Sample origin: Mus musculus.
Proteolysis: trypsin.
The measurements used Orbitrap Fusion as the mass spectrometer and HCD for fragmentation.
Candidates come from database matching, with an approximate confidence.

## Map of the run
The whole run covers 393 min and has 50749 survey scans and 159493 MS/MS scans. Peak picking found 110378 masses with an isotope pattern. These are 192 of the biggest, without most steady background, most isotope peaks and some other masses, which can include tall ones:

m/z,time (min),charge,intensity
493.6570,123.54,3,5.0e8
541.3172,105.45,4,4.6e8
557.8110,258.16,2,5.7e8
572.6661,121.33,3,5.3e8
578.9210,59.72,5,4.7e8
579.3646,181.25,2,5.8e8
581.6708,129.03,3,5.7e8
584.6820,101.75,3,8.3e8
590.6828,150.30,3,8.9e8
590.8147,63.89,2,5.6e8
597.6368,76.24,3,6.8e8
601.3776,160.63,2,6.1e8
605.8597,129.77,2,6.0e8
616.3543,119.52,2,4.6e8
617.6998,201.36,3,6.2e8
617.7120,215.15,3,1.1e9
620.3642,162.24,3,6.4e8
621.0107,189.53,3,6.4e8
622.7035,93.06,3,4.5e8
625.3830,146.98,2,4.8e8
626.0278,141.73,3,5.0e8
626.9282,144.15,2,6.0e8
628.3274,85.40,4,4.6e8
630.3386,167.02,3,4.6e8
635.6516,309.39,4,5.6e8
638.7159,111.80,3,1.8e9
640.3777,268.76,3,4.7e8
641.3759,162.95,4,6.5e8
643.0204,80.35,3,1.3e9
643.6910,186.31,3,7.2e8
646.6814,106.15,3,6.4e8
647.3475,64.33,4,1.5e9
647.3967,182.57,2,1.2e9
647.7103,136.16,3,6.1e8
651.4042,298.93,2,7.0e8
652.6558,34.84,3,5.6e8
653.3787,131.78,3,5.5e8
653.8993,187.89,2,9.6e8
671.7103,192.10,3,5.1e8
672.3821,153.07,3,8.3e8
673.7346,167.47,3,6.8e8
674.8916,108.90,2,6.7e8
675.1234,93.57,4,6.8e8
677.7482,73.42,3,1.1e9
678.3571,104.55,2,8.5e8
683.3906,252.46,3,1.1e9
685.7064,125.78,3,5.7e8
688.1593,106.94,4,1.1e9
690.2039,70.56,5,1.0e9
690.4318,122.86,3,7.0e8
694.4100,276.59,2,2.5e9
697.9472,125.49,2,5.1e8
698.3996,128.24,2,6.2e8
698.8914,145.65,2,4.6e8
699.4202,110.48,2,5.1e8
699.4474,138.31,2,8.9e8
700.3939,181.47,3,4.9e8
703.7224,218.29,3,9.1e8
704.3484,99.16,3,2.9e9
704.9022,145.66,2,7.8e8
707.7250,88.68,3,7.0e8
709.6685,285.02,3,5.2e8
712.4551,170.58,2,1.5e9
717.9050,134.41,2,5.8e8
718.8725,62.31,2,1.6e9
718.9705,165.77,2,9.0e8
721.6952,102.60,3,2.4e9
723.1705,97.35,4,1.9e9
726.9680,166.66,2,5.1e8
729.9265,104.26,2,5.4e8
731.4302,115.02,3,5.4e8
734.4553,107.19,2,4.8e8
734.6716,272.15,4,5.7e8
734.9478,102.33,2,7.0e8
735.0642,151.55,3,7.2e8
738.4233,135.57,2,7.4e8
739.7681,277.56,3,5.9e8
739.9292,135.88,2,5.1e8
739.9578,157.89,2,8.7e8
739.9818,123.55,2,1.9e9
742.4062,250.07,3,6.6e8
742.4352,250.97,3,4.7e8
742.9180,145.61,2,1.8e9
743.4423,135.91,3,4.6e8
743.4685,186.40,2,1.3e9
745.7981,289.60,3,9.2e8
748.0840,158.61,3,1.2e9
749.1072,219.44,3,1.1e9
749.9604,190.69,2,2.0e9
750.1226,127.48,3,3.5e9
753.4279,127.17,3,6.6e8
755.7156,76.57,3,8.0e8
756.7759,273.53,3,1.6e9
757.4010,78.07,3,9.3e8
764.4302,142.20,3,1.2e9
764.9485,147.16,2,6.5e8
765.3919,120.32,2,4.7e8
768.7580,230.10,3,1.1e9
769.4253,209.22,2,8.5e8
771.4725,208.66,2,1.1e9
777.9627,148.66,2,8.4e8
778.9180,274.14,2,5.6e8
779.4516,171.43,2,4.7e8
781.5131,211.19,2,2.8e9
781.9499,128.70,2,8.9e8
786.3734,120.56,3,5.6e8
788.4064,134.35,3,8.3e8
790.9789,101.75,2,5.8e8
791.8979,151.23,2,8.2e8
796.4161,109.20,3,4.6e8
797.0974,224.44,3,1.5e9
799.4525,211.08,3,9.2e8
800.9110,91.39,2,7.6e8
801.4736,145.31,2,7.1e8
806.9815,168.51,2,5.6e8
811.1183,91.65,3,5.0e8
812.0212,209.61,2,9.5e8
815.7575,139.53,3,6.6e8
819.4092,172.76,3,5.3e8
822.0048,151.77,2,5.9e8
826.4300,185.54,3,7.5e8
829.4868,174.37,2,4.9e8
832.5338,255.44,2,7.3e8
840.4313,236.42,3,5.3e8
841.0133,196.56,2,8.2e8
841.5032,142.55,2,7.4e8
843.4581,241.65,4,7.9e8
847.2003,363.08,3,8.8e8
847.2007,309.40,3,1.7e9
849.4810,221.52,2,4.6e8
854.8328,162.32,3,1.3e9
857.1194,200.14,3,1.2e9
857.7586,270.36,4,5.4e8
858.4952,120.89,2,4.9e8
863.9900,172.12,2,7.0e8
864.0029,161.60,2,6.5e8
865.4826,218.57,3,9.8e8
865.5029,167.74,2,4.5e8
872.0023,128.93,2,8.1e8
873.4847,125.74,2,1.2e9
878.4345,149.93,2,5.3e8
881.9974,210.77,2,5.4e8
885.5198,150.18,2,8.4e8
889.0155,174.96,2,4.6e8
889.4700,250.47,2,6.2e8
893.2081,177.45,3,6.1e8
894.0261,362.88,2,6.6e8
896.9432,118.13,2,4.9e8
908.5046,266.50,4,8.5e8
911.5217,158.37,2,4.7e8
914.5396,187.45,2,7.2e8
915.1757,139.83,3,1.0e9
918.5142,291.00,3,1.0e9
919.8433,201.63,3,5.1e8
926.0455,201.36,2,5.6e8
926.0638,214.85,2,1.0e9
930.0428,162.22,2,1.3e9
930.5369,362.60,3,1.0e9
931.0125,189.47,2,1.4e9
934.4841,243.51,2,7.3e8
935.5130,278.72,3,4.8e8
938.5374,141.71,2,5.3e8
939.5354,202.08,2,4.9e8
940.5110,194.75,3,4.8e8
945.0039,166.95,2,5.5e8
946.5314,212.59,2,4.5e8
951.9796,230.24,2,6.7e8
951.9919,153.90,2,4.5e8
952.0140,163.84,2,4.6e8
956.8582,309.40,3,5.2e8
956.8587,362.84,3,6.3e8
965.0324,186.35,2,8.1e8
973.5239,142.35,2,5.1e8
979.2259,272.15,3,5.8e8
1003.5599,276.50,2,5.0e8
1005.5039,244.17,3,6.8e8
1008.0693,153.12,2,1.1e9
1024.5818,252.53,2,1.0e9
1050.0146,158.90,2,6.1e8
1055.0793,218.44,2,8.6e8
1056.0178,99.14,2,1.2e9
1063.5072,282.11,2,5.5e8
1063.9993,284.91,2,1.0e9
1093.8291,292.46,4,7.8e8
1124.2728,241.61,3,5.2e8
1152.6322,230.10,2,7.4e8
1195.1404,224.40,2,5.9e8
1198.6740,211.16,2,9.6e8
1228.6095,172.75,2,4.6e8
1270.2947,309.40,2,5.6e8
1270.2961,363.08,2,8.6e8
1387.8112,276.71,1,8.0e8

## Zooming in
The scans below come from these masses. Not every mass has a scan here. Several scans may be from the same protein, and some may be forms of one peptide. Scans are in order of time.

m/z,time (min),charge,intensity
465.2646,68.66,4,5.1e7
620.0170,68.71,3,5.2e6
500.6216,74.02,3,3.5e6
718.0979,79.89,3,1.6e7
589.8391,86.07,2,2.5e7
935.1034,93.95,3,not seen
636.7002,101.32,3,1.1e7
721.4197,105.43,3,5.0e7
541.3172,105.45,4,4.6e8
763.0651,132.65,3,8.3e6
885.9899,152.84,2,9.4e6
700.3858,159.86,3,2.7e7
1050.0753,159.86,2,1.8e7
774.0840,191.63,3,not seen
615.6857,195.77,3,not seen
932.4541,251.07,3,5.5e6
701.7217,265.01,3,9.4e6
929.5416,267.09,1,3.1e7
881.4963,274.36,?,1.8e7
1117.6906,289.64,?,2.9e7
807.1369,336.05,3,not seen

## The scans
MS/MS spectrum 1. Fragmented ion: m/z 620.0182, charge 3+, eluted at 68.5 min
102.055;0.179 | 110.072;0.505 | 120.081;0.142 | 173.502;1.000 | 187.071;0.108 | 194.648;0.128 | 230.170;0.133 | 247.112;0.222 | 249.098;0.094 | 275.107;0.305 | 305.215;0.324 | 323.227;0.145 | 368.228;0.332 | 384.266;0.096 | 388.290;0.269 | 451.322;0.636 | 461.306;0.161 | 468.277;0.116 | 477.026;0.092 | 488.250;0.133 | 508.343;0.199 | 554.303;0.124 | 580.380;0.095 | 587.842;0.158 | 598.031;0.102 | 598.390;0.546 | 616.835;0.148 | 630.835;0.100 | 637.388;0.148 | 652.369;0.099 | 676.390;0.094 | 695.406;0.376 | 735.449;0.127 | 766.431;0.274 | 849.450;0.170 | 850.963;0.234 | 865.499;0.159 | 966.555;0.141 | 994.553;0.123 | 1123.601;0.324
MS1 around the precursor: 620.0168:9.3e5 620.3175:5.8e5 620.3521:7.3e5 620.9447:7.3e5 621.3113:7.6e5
Ions assigned:
- 451.322: y_1 +K[TMTpro]
- 598.390: y_2 +F
- 735.449: y_3 +H
- 368.228: y_3 2+
- 580.380: b_2 +FK[TMTpro]
- 695.406: b_3 +D
- 994.553: b_6 +LGE
- 1123.601: b_7 +E
- 630.835: b_8 2+ +H
- 966.555: a_6
- 102.055: imm. E
- 110.072: imm. H
- 120.081: imm. F
- 305.215: cleaved tag
Sequences that fit:
#1 FK[TMTpro]DLGEEHFK[TMTpro]	99%

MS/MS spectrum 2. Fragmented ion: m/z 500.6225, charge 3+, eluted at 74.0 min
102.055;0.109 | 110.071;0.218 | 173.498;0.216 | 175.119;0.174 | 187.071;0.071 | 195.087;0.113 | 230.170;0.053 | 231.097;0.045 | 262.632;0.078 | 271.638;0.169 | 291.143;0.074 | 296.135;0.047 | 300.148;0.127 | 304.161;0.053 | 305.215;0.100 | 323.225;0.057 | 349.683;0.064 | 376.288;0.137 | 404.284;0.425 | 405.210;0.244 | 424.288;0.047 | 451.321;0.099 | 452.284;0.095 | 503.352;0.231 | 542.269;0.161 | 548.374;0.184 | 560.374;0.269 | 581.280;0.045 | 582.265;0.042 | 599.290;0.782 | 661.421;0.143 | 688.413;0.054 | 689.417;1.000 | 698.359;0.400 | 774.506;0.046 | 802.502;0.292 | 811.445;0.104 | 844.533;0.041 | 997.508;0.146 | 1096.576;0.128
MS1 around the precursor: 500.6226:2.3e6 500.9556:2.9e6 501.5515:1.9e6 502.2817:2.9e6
Ions assigned:
- 175.119: y_1 +R
- 304.161: y_2 +E
- 405.210: y_3 +T
- 542.269: y_4 +H
- 271.638: y_4 2+
- 599.290: y_5 +G
- 300.148: y_5 2+
- 698.359: y_6 +V
- 349.683: y_6 2+
- 811.445: y_7 +L
- 997.508: y_9 +GE
- 1096.576: y_10 +V
- 404.284: b_1 +[TMTpro]-V
- 503.352: b_2 +V
- 560.374: b_3 +G
- 689.417: b_4 +E
- 802.502: b_5 +L
- 262.632: y_4-H2O 2+
- 581.280: y_5-H2O
- 582.265: y_5-NH3
- 291.143: y_5-H2O 2+
- 376.288: a_1
- 661.421: a_4
- 774.506: a_5
- 187.071: int(GE)
- 195.087: int(GH)
- 231.097: int(TE)
- 296.135: int(GHT)
- 102.055: imm. E
- 110.071: imm. H
- 305.215: cleaved tag
Sequences that fit:
#1 [TMTpro]-VVGELVGHTER	99%

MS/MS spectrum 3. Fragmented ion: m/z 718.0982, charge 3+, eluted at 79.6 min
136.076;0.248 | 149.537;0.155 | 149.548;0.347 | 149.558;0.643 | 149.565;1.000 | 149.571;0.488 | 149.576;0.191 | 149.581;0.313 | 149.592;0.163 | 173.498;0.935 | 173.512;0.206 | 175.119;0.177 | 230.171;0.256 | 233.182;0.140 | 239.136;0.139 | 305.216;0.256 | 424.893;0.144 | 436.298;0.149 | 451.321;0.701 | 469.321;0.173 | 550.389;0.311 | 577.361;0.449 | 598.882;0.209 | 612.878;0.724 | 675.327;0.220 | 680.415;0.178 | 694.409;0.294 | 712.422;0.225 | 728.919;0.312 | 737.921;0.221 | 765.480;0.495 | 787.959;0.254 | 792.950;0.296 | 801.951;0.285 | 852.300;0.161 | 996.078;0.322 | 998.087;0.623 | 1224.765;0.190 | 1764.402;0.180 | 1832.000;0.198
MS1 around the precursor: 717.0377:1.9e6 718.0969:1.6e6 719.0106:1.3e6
Ions assigned:
- 451.321: y_1 +K[TMTpro]
- 550.389: y_2 +V
- 765.480: y_4 +SQ
- 469.321: b_3 2+ +[TMTpro]-K[TMTpro]LS
- 577.361: b_5 2+ +SE
- 612.878: b_6 2+ +A
- 694.409: b_7 2+ +Y
- 737.921: b_8 2+ +S
- 801.951: b_9 2+ +Q
- 728.919: b_8-H2O 2+
- 792.950: b_9-H2O 2+
- 712.422: prec-NH3 3+
- 136.076: imm. Y
- 305.216: cleaved tag
Sequences that fit:
#1 [TMTpro]-K[TMTpro]LSSEAYSQVK[TMTpro]	99%

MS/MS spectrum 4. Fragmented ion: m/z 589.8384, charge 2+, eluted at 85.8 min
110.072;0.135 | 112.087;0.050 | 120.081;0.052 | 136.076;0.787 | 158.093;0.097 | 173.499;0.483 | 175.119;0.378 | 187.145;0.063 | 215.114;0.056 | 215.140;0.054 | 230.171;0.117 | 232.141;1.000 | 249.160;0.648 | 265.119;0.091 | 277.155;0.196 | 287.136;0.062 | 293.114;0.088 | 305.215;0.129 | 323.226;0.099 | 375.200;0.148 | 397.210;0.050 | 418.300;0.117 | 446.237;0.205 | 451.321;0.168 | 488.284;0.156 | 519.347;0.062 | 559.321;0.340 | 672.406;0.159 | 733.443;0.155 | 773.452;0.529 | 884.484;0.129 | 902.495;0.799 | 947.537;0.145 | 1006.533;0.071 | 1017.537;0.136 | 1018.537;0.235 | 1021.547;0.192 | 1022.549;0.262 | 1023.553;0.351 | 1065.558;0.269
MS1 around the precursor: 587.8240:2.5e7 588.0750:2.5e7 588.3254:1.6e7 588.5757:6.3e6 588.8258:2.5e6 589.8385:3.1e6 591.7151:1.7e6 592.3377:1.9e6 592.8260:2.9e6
Ions assigned:
- 175.119: y_1 +R
- 232.141: y_2 +G
- 446.237: y_4 +VD
- 418.300: b_1 +[TMTpro]-L
- 519.347: b_2 +T
- 733.443: b_4 +VD
- 947.537: b_6 +VD
- 158.093: y_1-NH3
- 215.114: y_2-NH3
- 112.087: imm. R-NH3
- 305.215: cleaved tag
Sequences that fit:
#1 [TMTpro]-LTVDVDGR	99%

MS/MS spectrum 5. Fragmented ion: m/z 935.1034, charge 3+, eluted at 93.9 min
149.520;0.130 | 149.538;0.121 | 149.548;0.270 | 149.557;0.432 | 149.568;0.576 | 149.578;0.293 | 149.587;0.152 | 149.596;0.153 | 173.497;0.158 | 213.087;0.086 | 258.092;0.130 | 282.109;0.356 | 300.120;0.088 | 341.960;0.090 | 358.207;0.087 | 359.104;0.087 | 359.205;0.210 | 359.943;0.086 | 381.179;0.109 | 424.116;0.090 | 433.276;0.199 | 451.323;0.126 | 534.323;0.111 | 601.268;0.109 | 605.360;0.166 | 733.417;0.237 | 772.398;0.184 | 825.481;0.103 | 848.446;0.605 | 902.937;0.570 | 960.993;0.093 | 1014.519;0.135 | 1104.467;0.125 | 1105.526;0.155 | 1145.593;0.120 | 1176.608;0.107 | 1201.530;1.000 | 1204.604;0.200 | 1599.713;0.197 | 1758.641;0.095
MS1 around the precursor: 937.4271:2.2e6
Ions assigned:
- 359.205: y_3 +PSR
- 772.398: y_8
- 1201.530: y_12
- 601.268: y_12 2+
- 1599.713: y_16
- 433.276: b_1 +[TMTpro]-Q
- 534.323: b_2 +T
- 605.360: b_3 +A
- 733.417: b_4 +Q
- 848.446: b_5 +D
- 1105.526: b_7 +PC[Carbamidomethyl]
- 1204.604: b_8 +V
- 1176.608: a_8
- 213.087: int(DP)
- 258.092: int(PC[Carbamidomethyl])
- 282.109: int(PDS-H2O)
- 300.120: int(PDS)
Sequences that fit:
#1 [TMTpro]-QTAQDPC[Carbamidomethyl]VPDSVPGC[Carbamidomethyl]DAAAAEPSR	90%

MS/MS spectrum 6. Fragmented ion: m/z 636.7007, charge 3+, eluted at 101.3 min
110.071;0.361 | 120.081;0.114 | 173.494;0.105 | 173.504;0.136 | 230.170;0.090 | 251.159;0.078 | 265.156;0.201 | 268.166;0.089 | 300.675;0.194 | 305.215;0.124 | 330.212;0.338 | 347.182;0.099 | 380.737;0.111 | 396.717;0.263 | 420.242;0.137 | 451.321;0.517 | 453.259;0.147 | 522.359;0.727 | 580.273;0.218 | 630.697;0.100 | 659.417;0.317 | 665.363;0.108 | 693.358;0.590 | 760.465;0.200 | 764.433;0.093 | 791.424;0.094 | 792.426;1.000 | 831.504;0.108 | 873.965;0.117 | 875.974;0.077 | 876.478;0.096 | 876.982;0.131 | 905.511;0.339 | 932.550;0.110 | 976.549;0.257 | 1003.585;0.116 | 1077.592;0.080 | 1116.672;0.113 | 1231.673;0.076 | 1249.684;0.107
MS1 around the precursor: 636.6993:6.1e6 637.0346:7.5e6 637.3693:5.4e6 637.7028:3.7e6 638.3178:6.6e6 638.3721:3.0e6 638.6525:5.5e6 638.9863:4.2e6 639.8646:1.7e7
Ions assigned:
- 451.321: y_1 +K[TMTpro]
- 522.359: y_2 +A
- 659.417: y_3 +H
- 330.212: y_3 2+
- 760.465: y_4 +T
- 380.737: y_4 2+
- 831.504: y_5 +A
- 932.550: y_6 +T
- 1003.585: y_7 +A
- 1116.672: y_8 +L
- 420.242: b_1 +[TMTpro]-D
- 580.273: b_2 +C[Carbamidomethyl]
- 693.358: b_3 +L
- 792.426: b_4 +V
- 905.511: b_5 +L
- 976.549: b_6 +A
- 1077.592: b_7 +T
- 1249.684: b_9 +AT
- 1231.673: b_9-H2O
- 665.363: a_3
- 764.433: a_4
- 630.697: prec-H2O 3+
- 110.071: imm. H
- 305.215: cleaved tag
Sequences that fit:
#1 [TMTpro]-DC[Carbamidomethyl]LVLATATHAK[TMTpro]	99%

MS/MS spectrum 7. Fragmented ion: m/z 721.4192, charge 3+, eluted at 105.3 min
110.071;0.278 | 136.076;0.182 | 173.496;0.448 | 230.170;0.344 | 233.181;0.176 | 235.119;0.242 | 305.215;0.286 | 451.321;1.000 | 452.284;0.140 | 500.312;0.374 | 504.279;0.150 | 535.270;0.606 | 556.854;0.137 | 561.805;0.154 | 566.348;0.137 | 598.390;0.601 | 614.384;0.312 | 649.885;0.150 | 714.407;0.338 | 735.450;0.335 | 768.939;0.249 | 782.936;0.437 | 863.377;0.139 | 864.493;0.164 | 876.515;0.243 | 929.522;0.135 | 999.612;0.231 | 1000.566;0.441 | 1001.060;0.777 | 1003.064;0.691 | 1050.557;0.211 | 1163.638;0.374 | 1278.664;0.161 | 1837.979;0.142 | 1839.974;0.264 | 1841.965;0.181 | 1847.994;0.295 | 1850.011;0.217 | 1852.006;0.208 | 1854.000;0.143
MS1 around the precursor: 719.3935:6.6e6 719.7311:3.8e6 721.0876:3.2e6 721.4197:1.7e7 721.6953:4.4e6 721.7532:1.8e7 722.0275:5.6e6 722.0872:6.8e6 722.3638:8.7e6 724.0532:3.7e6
Compared with scan 1, the neutral mass is about 304.20 Da heavier. Recurring here: that scan's y_1, y_2 and y_3. Shifted by that mass, divided by the ion's charge: that scan's b_3 to 999.612, b_8 2+ to 782.936.
Ions assigned:
- 451.321: y_1 +K[TMTpro]
- 598.390: y_2 +F
- 735.450: y_3 +H
- 864.493: y_4 +E
- 1050.557: y_6 +GE
- 1163.638: y_7 +L
- 1278.664: y_8 +D
- 452.284: b_1 +[TMTpro]-F
- 999.612: b_3 +K[TMTpro]D
- 500.312: b_3 2+
- 556.854: b_4 2+ +L
- 649.885: b_6 2+ +GE
- 714.407: b_7 2+ +E
- 782.936: b_8 2+ +H
- 110.071: imm. H
- 305.215: cleaved tag
Sequences that fit:
#1 [TMTpro]-FK[TMTpro]DLGEEHFK[TMTpro]	99%

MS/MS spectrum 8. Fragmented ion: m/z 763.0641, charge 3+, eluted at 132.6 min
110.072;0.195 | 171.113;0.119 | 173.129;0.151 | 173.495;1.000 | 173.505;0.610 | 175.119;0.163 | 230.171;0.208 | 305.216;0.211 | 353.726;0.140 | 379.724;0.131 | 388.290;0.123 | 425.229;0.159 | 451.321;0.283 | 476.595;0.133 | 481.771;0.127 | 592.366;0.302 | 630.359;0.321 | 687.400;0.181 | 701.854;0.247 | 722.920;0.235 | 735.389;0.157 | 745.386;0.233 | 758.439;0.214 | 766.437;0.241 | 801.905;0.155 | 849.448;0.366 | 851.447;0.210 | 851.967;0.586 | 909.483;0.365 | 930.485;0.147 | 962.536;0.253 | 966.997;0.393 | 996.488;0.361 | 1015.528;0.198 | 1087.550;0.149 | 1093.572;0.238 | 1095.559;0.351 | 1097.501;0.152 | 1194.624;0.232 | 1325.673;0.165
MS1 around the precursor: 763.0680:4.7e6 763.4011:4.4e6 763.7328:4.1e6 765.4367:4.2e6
Ions assigned:
- 175.119: y_1 +R
- 630.359: y_6
- 745.386: y_7 +D
- 996.488: y_9 +NH
- 1095.559: y_10 +V
- 1194.624: y_11 +V
- 1325.673: y_12 +M
- 592.366: b_3 +[TMTpro]-LSS
- 849.448: b_5 +PC[Carbamidomethyl]
- 962.536: b_6 +I
- 1093.572: b_7 +M
- 110.072: imm. H
- 305.216: cleaved tag
Sequences that fit:
#1 [TMTpro]-LSSPC[Carbamidomethyl]IMVVNHDASSIPR	99%

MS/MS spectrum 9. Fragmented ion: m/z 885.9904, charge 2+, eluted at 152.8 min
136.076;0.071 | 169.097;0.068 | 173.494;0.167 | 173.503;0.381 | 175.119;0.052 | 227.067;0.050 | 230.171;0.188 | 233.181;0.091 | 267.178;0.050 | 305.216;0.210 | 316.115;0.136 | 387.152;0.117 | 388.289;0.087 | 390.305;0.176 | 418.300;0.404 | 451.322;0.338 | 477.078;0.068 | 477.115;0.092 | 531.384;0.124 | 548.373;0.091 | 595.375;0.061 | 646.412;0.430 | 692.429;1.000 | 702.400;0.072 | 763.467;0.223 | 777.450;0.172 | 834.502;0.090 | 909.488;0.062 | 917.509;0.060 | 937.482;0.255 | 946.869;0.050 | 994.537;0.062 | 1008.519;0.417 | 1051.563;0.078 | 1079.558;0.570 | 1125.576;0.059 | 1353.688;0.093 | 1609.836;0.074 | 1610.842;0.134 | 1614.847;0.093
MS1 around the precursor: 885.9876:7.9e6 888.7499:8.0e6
Ions assigned:
- 451.322: y_1 +K[TMTpro]
- 595.375: y_3 +GS
- 692.429: y_4 +P
- 763.467: y_5 +A
- 834.502: y_6 +A
- 994.537: y_7 +C[Carbamidomethyl]
- 1125.576: y_8 +M
- 1353.688: y_10 +LD
- 418.300: b_1 +[TMTpro]-I
- 531.384: b_2 +L
- 646.412: b_3 +D
- 777.450: b_4 +M
- 937.482: b_5 +C[Carbamidomethyl]
- 1008.519: b_6 +A
- 1079.558: b_7 +A
- 390.305: a_1
- 909.488: a_5
- 1051.563: a_7
- 169.097: int(AP)
- 305.216: cleaved tag
Sequences that fit:
#1 [TMTpro]-ILDMC[Carbamidomethyl]AAPGSK[TMTpro]	99%

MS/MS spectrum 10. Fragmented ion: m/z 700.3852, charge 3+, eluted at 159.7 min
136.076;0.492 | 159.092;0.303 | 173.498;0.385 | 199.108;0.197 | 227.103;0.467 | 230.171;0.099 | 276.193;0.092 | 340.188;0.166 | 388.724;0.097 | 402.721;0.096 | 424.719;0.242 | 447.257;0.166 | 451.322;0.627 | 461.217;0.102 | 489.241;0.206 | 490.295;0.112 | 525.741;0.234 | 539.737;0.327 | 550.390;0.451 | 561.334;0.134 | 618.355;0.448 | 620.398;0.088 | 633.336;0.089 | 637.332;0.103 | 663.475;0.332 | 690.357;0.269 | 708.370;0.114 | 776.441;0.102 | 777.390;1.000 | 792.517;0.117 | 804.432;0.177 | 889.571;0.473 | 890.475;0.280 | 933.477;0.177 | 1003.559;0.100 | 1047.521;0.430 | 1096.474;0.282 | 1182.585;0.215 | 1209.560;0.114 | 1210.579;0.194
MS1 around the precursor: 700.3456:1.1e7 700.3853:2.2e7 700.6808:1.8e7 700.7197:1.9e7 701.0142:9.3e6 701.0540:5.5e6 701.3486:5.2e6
Ions assigned:
- 451.322: y_1 +K[TMTpro]
- 550.390: y_2 +V
- 663.475: y_3 +I
- 792.517: y_4 +E
- 889.571: y_5 +P
- 490.295: b_2 +[TMTpro]-GQ
- 561.334: b_3 +A
- 618.355: b_4 +G
- 804.432: b_5 +W
- 933.477: b_6 +E
- 1047.521: b_8 +GG
- 1210.579: b_9 +Y
- 776.441: a_5
- 1182.585: a_9
- 199.108: int(PE-CO)
- 227.103: int(PE)
- 340.188: int(PEI)
- 136.076: imm. Y
- 159.092: imm. W
Sequences that fit:
#1 [TMTpro]-GQAGWEGGYPEIVK[TMTpro]	99%

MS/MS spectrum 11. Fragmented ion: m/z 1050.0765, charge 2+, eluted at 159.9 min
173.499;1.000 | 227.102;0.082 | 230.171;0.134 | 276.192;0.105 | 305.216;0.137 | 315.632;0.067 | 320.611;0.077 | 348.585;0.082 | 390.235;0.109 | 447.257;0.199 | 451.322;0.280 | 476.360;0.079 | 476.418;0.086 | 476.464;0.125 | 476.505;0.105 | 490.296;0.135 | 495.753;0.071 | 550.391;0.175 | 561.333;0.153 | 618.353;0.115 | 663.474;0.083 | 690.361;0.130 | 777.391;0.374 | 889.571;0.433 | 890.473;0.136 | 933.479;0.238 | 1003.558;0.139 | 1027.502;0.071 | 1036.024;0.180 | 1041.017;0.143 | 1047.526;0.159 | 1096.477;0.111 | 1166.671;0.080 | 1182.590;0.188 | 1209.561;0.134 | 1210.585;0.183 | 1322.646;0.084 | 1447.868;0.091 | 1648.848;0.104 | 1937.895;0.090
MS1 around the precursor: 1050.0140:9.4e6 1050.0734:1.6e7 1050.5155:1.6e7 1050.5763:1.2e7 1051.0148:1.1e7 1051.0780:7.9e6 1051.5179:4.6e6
Same neutral mass as scan 10, at another charge and at about the same time. Shared peaks include that scan's b_4, b_6, b_8, b_9, y_1, y_2, y_3 and y_5.
Ions assigned:
- 451.322: y_1 +K[TMTpro]
- 550.391: y_2 +V
- 663.474: y_3 +I
- 889.571: y_5 +PE
- 1166.671: y_8 +GGY
- 490.296: b_2 +[TMTpro]-GQ
- 561.333: b_3 +A
- 618.353: b_4 +G
- 933.479: b_6 +WE
- 1047.526: b_8 +GG
- 1210.585: b_9 +Y
- 1648.848: b_13
- 1182.590: a_9
- 305.216: cleaved tag
Sequences that fit:
#1 [TMTpro]-GQAGWEGGYPEIVK[TMTpro]	99%

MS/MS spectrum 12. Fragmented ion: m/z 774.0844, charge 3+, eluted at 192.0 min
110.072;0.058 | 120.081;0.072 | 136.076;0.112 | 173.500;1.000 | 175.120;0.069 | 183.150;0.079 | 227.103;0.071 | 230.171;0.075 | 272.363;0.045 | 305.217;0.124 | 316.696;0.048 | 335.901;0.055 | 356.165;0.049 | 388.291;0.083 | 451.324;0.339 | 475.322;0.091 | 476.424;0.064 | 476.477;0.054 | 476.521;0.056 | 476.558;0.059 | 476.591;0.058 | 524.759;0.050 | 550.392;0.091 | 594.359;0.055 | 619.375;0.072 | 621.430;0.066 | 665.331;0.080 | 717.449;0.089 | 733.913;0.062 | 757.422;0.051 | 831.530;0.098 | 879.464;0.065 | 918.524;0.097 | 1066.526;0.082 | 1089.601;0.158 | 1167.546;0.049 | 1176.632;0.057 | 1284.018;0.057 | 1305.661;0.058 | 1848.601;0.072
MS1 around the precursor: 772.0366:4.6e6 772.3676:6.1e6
Ions assigned:
- 175.120: y_1 +R
- 665.331: y_5
- 879.464: y_7 +TI
- 1089.601: y_9 +PI
- 1176.632: y_10 +S
- 1305.661: y_11 +E
- 475.322: b_2 +[TMTpro]-AV
- 717.449: b_4 +LE
- 918.524: b_6 +SN
- 136.076: imm. Y
- 305.217: cleaved tag
Sequences that fit:
#1 [TMTpro]-AVLESNPESPITITEPYR	99%

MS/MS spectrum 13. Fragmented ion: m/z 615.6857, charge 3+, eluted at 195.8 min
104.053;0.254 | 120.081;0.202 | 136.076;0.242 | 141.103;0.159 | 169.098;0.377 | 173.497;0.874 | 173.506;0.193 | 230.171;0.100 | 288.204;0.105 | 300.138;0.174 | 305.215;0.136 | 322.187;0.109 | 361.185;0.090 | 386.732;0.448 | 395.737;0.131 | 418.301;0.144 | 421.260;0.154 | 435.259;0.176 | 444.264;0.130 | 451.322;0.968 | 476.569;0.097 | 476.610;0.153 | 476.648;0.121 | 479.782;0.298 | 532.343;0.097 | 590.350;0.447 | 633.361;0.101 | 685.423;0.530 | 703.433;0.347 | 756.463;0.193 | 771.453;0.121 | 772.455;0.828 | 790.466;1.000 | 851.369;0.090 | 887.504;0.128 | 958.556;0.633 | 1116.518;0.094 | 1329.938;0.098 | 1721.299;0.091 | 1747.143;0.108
Ions assigned:
- 451.322: y_1 +K[TMTpro]
- 685.423: y_3 +AY
- 756.463: y_4 +A
- 418.301: b_1 +[TMTpro]-L
- 590.350: b_3 +GD
- 703.433: b_4 +L
- 790.466: b_5 +S
- 958.556: b_7 +PA
- 772.455: b_5-H2O
- 141.103: int(PA-CO)
- 169.098: int(PA)
- 300.138: int(PAM)
- 104.053: imm. M
- 136.076: imm. Y
- 305.215: cleaved tag
Sequences that fit:
#1 [TMTpro]-LGDLSPAMAAYK[TMTpro]	99%

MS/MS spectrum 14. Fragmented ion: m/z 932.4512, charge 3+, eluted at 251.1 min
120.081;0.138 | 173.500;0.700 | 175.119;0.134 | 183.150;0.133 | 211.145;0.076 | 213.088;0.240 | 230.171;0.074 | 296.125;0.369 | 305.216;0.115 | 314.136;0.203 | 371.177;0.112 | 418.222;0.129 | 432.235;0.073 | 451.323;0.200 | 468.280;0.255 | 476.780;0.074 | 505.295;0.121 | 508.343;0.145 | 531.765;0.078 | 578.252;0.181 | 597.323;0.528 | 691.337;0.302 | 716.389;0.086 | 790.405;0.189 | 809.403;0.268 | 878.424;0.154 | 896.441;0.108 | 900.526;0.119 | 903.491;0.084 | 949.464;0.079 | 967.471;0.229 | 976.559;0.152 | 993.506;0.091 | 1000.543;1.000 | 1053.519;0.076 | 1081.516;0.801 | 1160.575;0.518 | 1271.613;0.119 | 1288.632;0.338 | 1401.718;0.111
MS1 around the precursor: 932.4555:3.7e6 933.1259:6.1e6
Ions assigned:
- 175.119: y_1 +R
- 418.222: y_3 +GW
- 578.252: y_4 +C[Carbamidomethyl]
- 691.337: y_5 +L
- 790.405: y_6 +V
- 903.491: y_7 +I
- 1000.543: y_8 +P
- 1160.575: y_9 +C[Carbamidomethyl]
- 1288.632: y_10 +Q
- 1401.718: y_11 +L
- 468.280: b_1 +[TMTpro]-Y
- 597.323: b_2 +E
- 809.403: b_4 +PD
- 896.441: b_5 +S
- 967.471: b_6 +A
- 1081.516: b_7 +N
- 1271.613: y_10-NH3
- 878.424: b_5-H2O
- 949.464: b_6-H2O
- 1053.519: a_7
- 183.150: int(PI-CO)
- 211.145: int(PI)
- 213.088: int(PD)
- 296.125: int(PDT-H2O)
- 314.136: int(PDT)
- 371.177: int(C[Carbamidomethyl]PI)
- 305.216: cleaved tag
Sequences that fit:
#1 [TMTpro]-YEPDSANPDTLQC[Carbamidomethyl]PIVLC[Carbamidomethyl]GWR	99%

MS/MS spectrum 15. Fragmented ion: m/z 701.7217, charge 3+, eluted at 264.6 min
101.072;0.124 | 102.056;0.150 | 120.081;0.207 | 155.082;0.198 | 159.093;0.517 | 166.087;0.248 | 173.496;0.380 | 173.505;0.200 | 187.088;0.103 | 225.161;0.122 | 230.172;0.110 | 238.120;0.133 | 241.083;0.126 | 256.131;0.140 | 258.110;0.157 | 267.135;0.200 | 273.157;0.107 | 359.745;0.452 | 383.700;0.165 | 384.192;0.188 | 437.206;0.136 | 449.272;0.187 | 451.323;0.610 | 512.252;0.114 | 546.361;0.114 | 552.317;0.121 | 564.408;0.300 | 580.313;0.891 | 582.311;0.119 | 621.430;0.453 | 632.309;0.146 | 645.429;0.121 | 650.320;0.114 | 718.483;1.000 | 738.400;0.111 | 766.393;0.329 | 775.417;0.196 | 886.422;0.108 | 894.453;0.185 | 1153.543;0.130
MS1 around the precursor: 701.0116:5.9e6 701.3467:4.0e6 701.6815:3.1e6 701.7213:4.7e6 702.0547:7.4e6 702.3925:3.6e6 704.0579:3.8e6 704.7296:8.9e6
Ions assigned:
- 451.323: y_1 +K[TMTpro]
- 564.408: y_2 +L
- 621.430: y_3 +G
- 718.483: y_4 +P
- 359.745: y_4 2+
- 886.422: b_9
- 258.110: int(EGA)
- 102.056: imm. E
Sequences that fit:
#1 SEGALELADVSAELPGLK[TMTpro]	90%

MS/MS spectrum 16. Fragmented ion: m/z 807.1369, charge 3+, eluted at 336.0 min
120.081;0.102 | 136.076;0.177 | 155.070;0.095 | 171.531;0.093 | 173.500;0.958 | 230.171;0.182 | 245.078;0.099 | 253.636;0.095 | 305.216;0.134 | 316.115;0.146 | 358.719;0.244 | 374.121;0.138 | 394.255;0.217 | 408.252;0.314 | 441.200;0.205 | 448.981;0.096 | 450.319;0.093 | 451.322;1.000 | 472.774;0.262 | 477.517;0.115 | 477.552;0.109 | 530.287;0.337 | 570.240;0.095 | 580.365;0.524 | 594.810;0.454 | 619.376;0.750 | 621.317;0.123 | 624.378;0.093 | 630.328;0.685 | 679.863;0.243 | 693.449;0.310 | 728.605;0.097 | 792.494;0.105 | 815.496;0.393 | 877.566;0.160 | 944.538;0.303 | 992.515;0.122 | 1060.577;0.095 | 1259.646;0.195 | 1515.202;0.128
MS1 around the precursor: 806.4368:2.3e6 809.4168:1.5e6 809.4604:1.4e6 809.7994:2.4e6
Ions assigned:
- 451.322: y_1 +K[TMTpro]
- 580.365: y_2 +E
- 693.449: y_3 +L
- 877.566: y_5 +AL
- 619.376: b_3 +[TMTpro]-SLN
- 815.496: b_5 +PV
- 944.538: b_6 +E
- 1259.646: b_9 +DEA
- 316.115: int(DEA)
- 374.121: int(EDE)
- 441.200: int(PVED)
- 570.240: int(PVEDE)
- 305.216: cleaved tag
Sequences that fit:
#1 [TMTpro]-SLNPVEDEAVIAALLEK[TMTpro]	99%

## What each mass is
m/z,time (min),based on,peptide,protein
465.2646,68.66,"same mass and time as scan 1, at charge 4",FK[TMTpro]DLGEEHFK[TMTpro],"ALB of Bos taurus, a contaminant"
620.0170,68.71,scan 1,FK[TMTpro]DLGEEHFK[TMTpro],"ALB of Bos taurus, a contaminant"
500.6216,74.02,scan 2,[TMTpro]-VVGELVGHTER,Gemin5
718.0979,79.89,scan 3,[TMTpro]-K[TMTpro]LSSEAYSQVK[TMTpro],Nsun2
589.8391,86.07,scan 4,[TMTpro]-LTVDVDGR,Nsun2
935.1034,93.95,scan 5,[TMTpro]-QTAQDPC[Carbamidomethyl]VPDSVPGC[Carbamidomethyl]DAAAAEPSR,Nsun2
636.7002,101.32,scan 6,[TMTpro]-DC[Carbamidomethyl]LVLATATHAK[TMTpro],Gemin5
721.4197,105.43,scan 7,[TMTpro]-FK[TMTpro]DLGEEHFK[TMTpro],"ALB of Bos taurus, a contaminant"
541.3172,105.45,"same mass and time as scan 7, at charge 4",[TMTpro]-FK[TMTpro]DLGEEHFK[TMTpro],"ALB of Bos taurus, a contaminant"
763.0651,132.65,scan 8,[TMTpro]-LSSPC[Carbamidomethyl]IMVVNHDASSIPR,Nsun2
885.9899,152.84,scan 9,[TMTpro]-ILDMC[Carbamidomethyl]AAPGSK[TMTpro],Nsun2
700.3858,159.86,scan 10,[TMTpro]-GQAGWEGGYPEIVK[TMTpro],Nsun2
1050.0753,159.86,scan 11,[TMTpro]-GQAGWEGGYPEIVK[TMTpro],Nsun2
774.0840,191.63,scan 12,[TMTpro]-AVLESNPESPITITEPYR,Gemin5
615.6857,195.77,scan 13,[TMTpro]-LGDLSPAMAAYK[TMTpro],Gemin5
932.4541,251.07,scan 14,[TMTpro]-YEPDSANPDTLQC[Carbamidomethyl]PIVLC[Carbamidomethyl]GWR,Nsun2
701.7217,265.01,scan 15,SEGALELADVSAELPGLK[TMTpro],Nsun2
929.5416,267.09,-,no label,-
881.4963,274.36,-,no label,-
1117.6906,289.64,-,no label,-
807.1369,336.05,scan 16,[TMTpro]-SLNPVEDEAVIAALLEK[TMTpro],Nsun2

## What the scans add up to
- Scans 2, 6, 12 and 13: 4 peptides of Gem-associated protein 5 (Gemin5, Q8BX17). These scans cover residues 56-66, 616-633, 864-875 and 1262-1273 of its 1502 residues.
- Scans 3, 4, 5, 8, 9, 10, 11, 14, 15 and 16: 9 peptides of RNA cytosine C(5)-methyltransferase NSUN2 (Nsun2, Q1HFZ0). These scans cover residues 30-43, 180-190, 231-256, 322-356, 639-649, 660-680 and 734-757 of its 757 residues.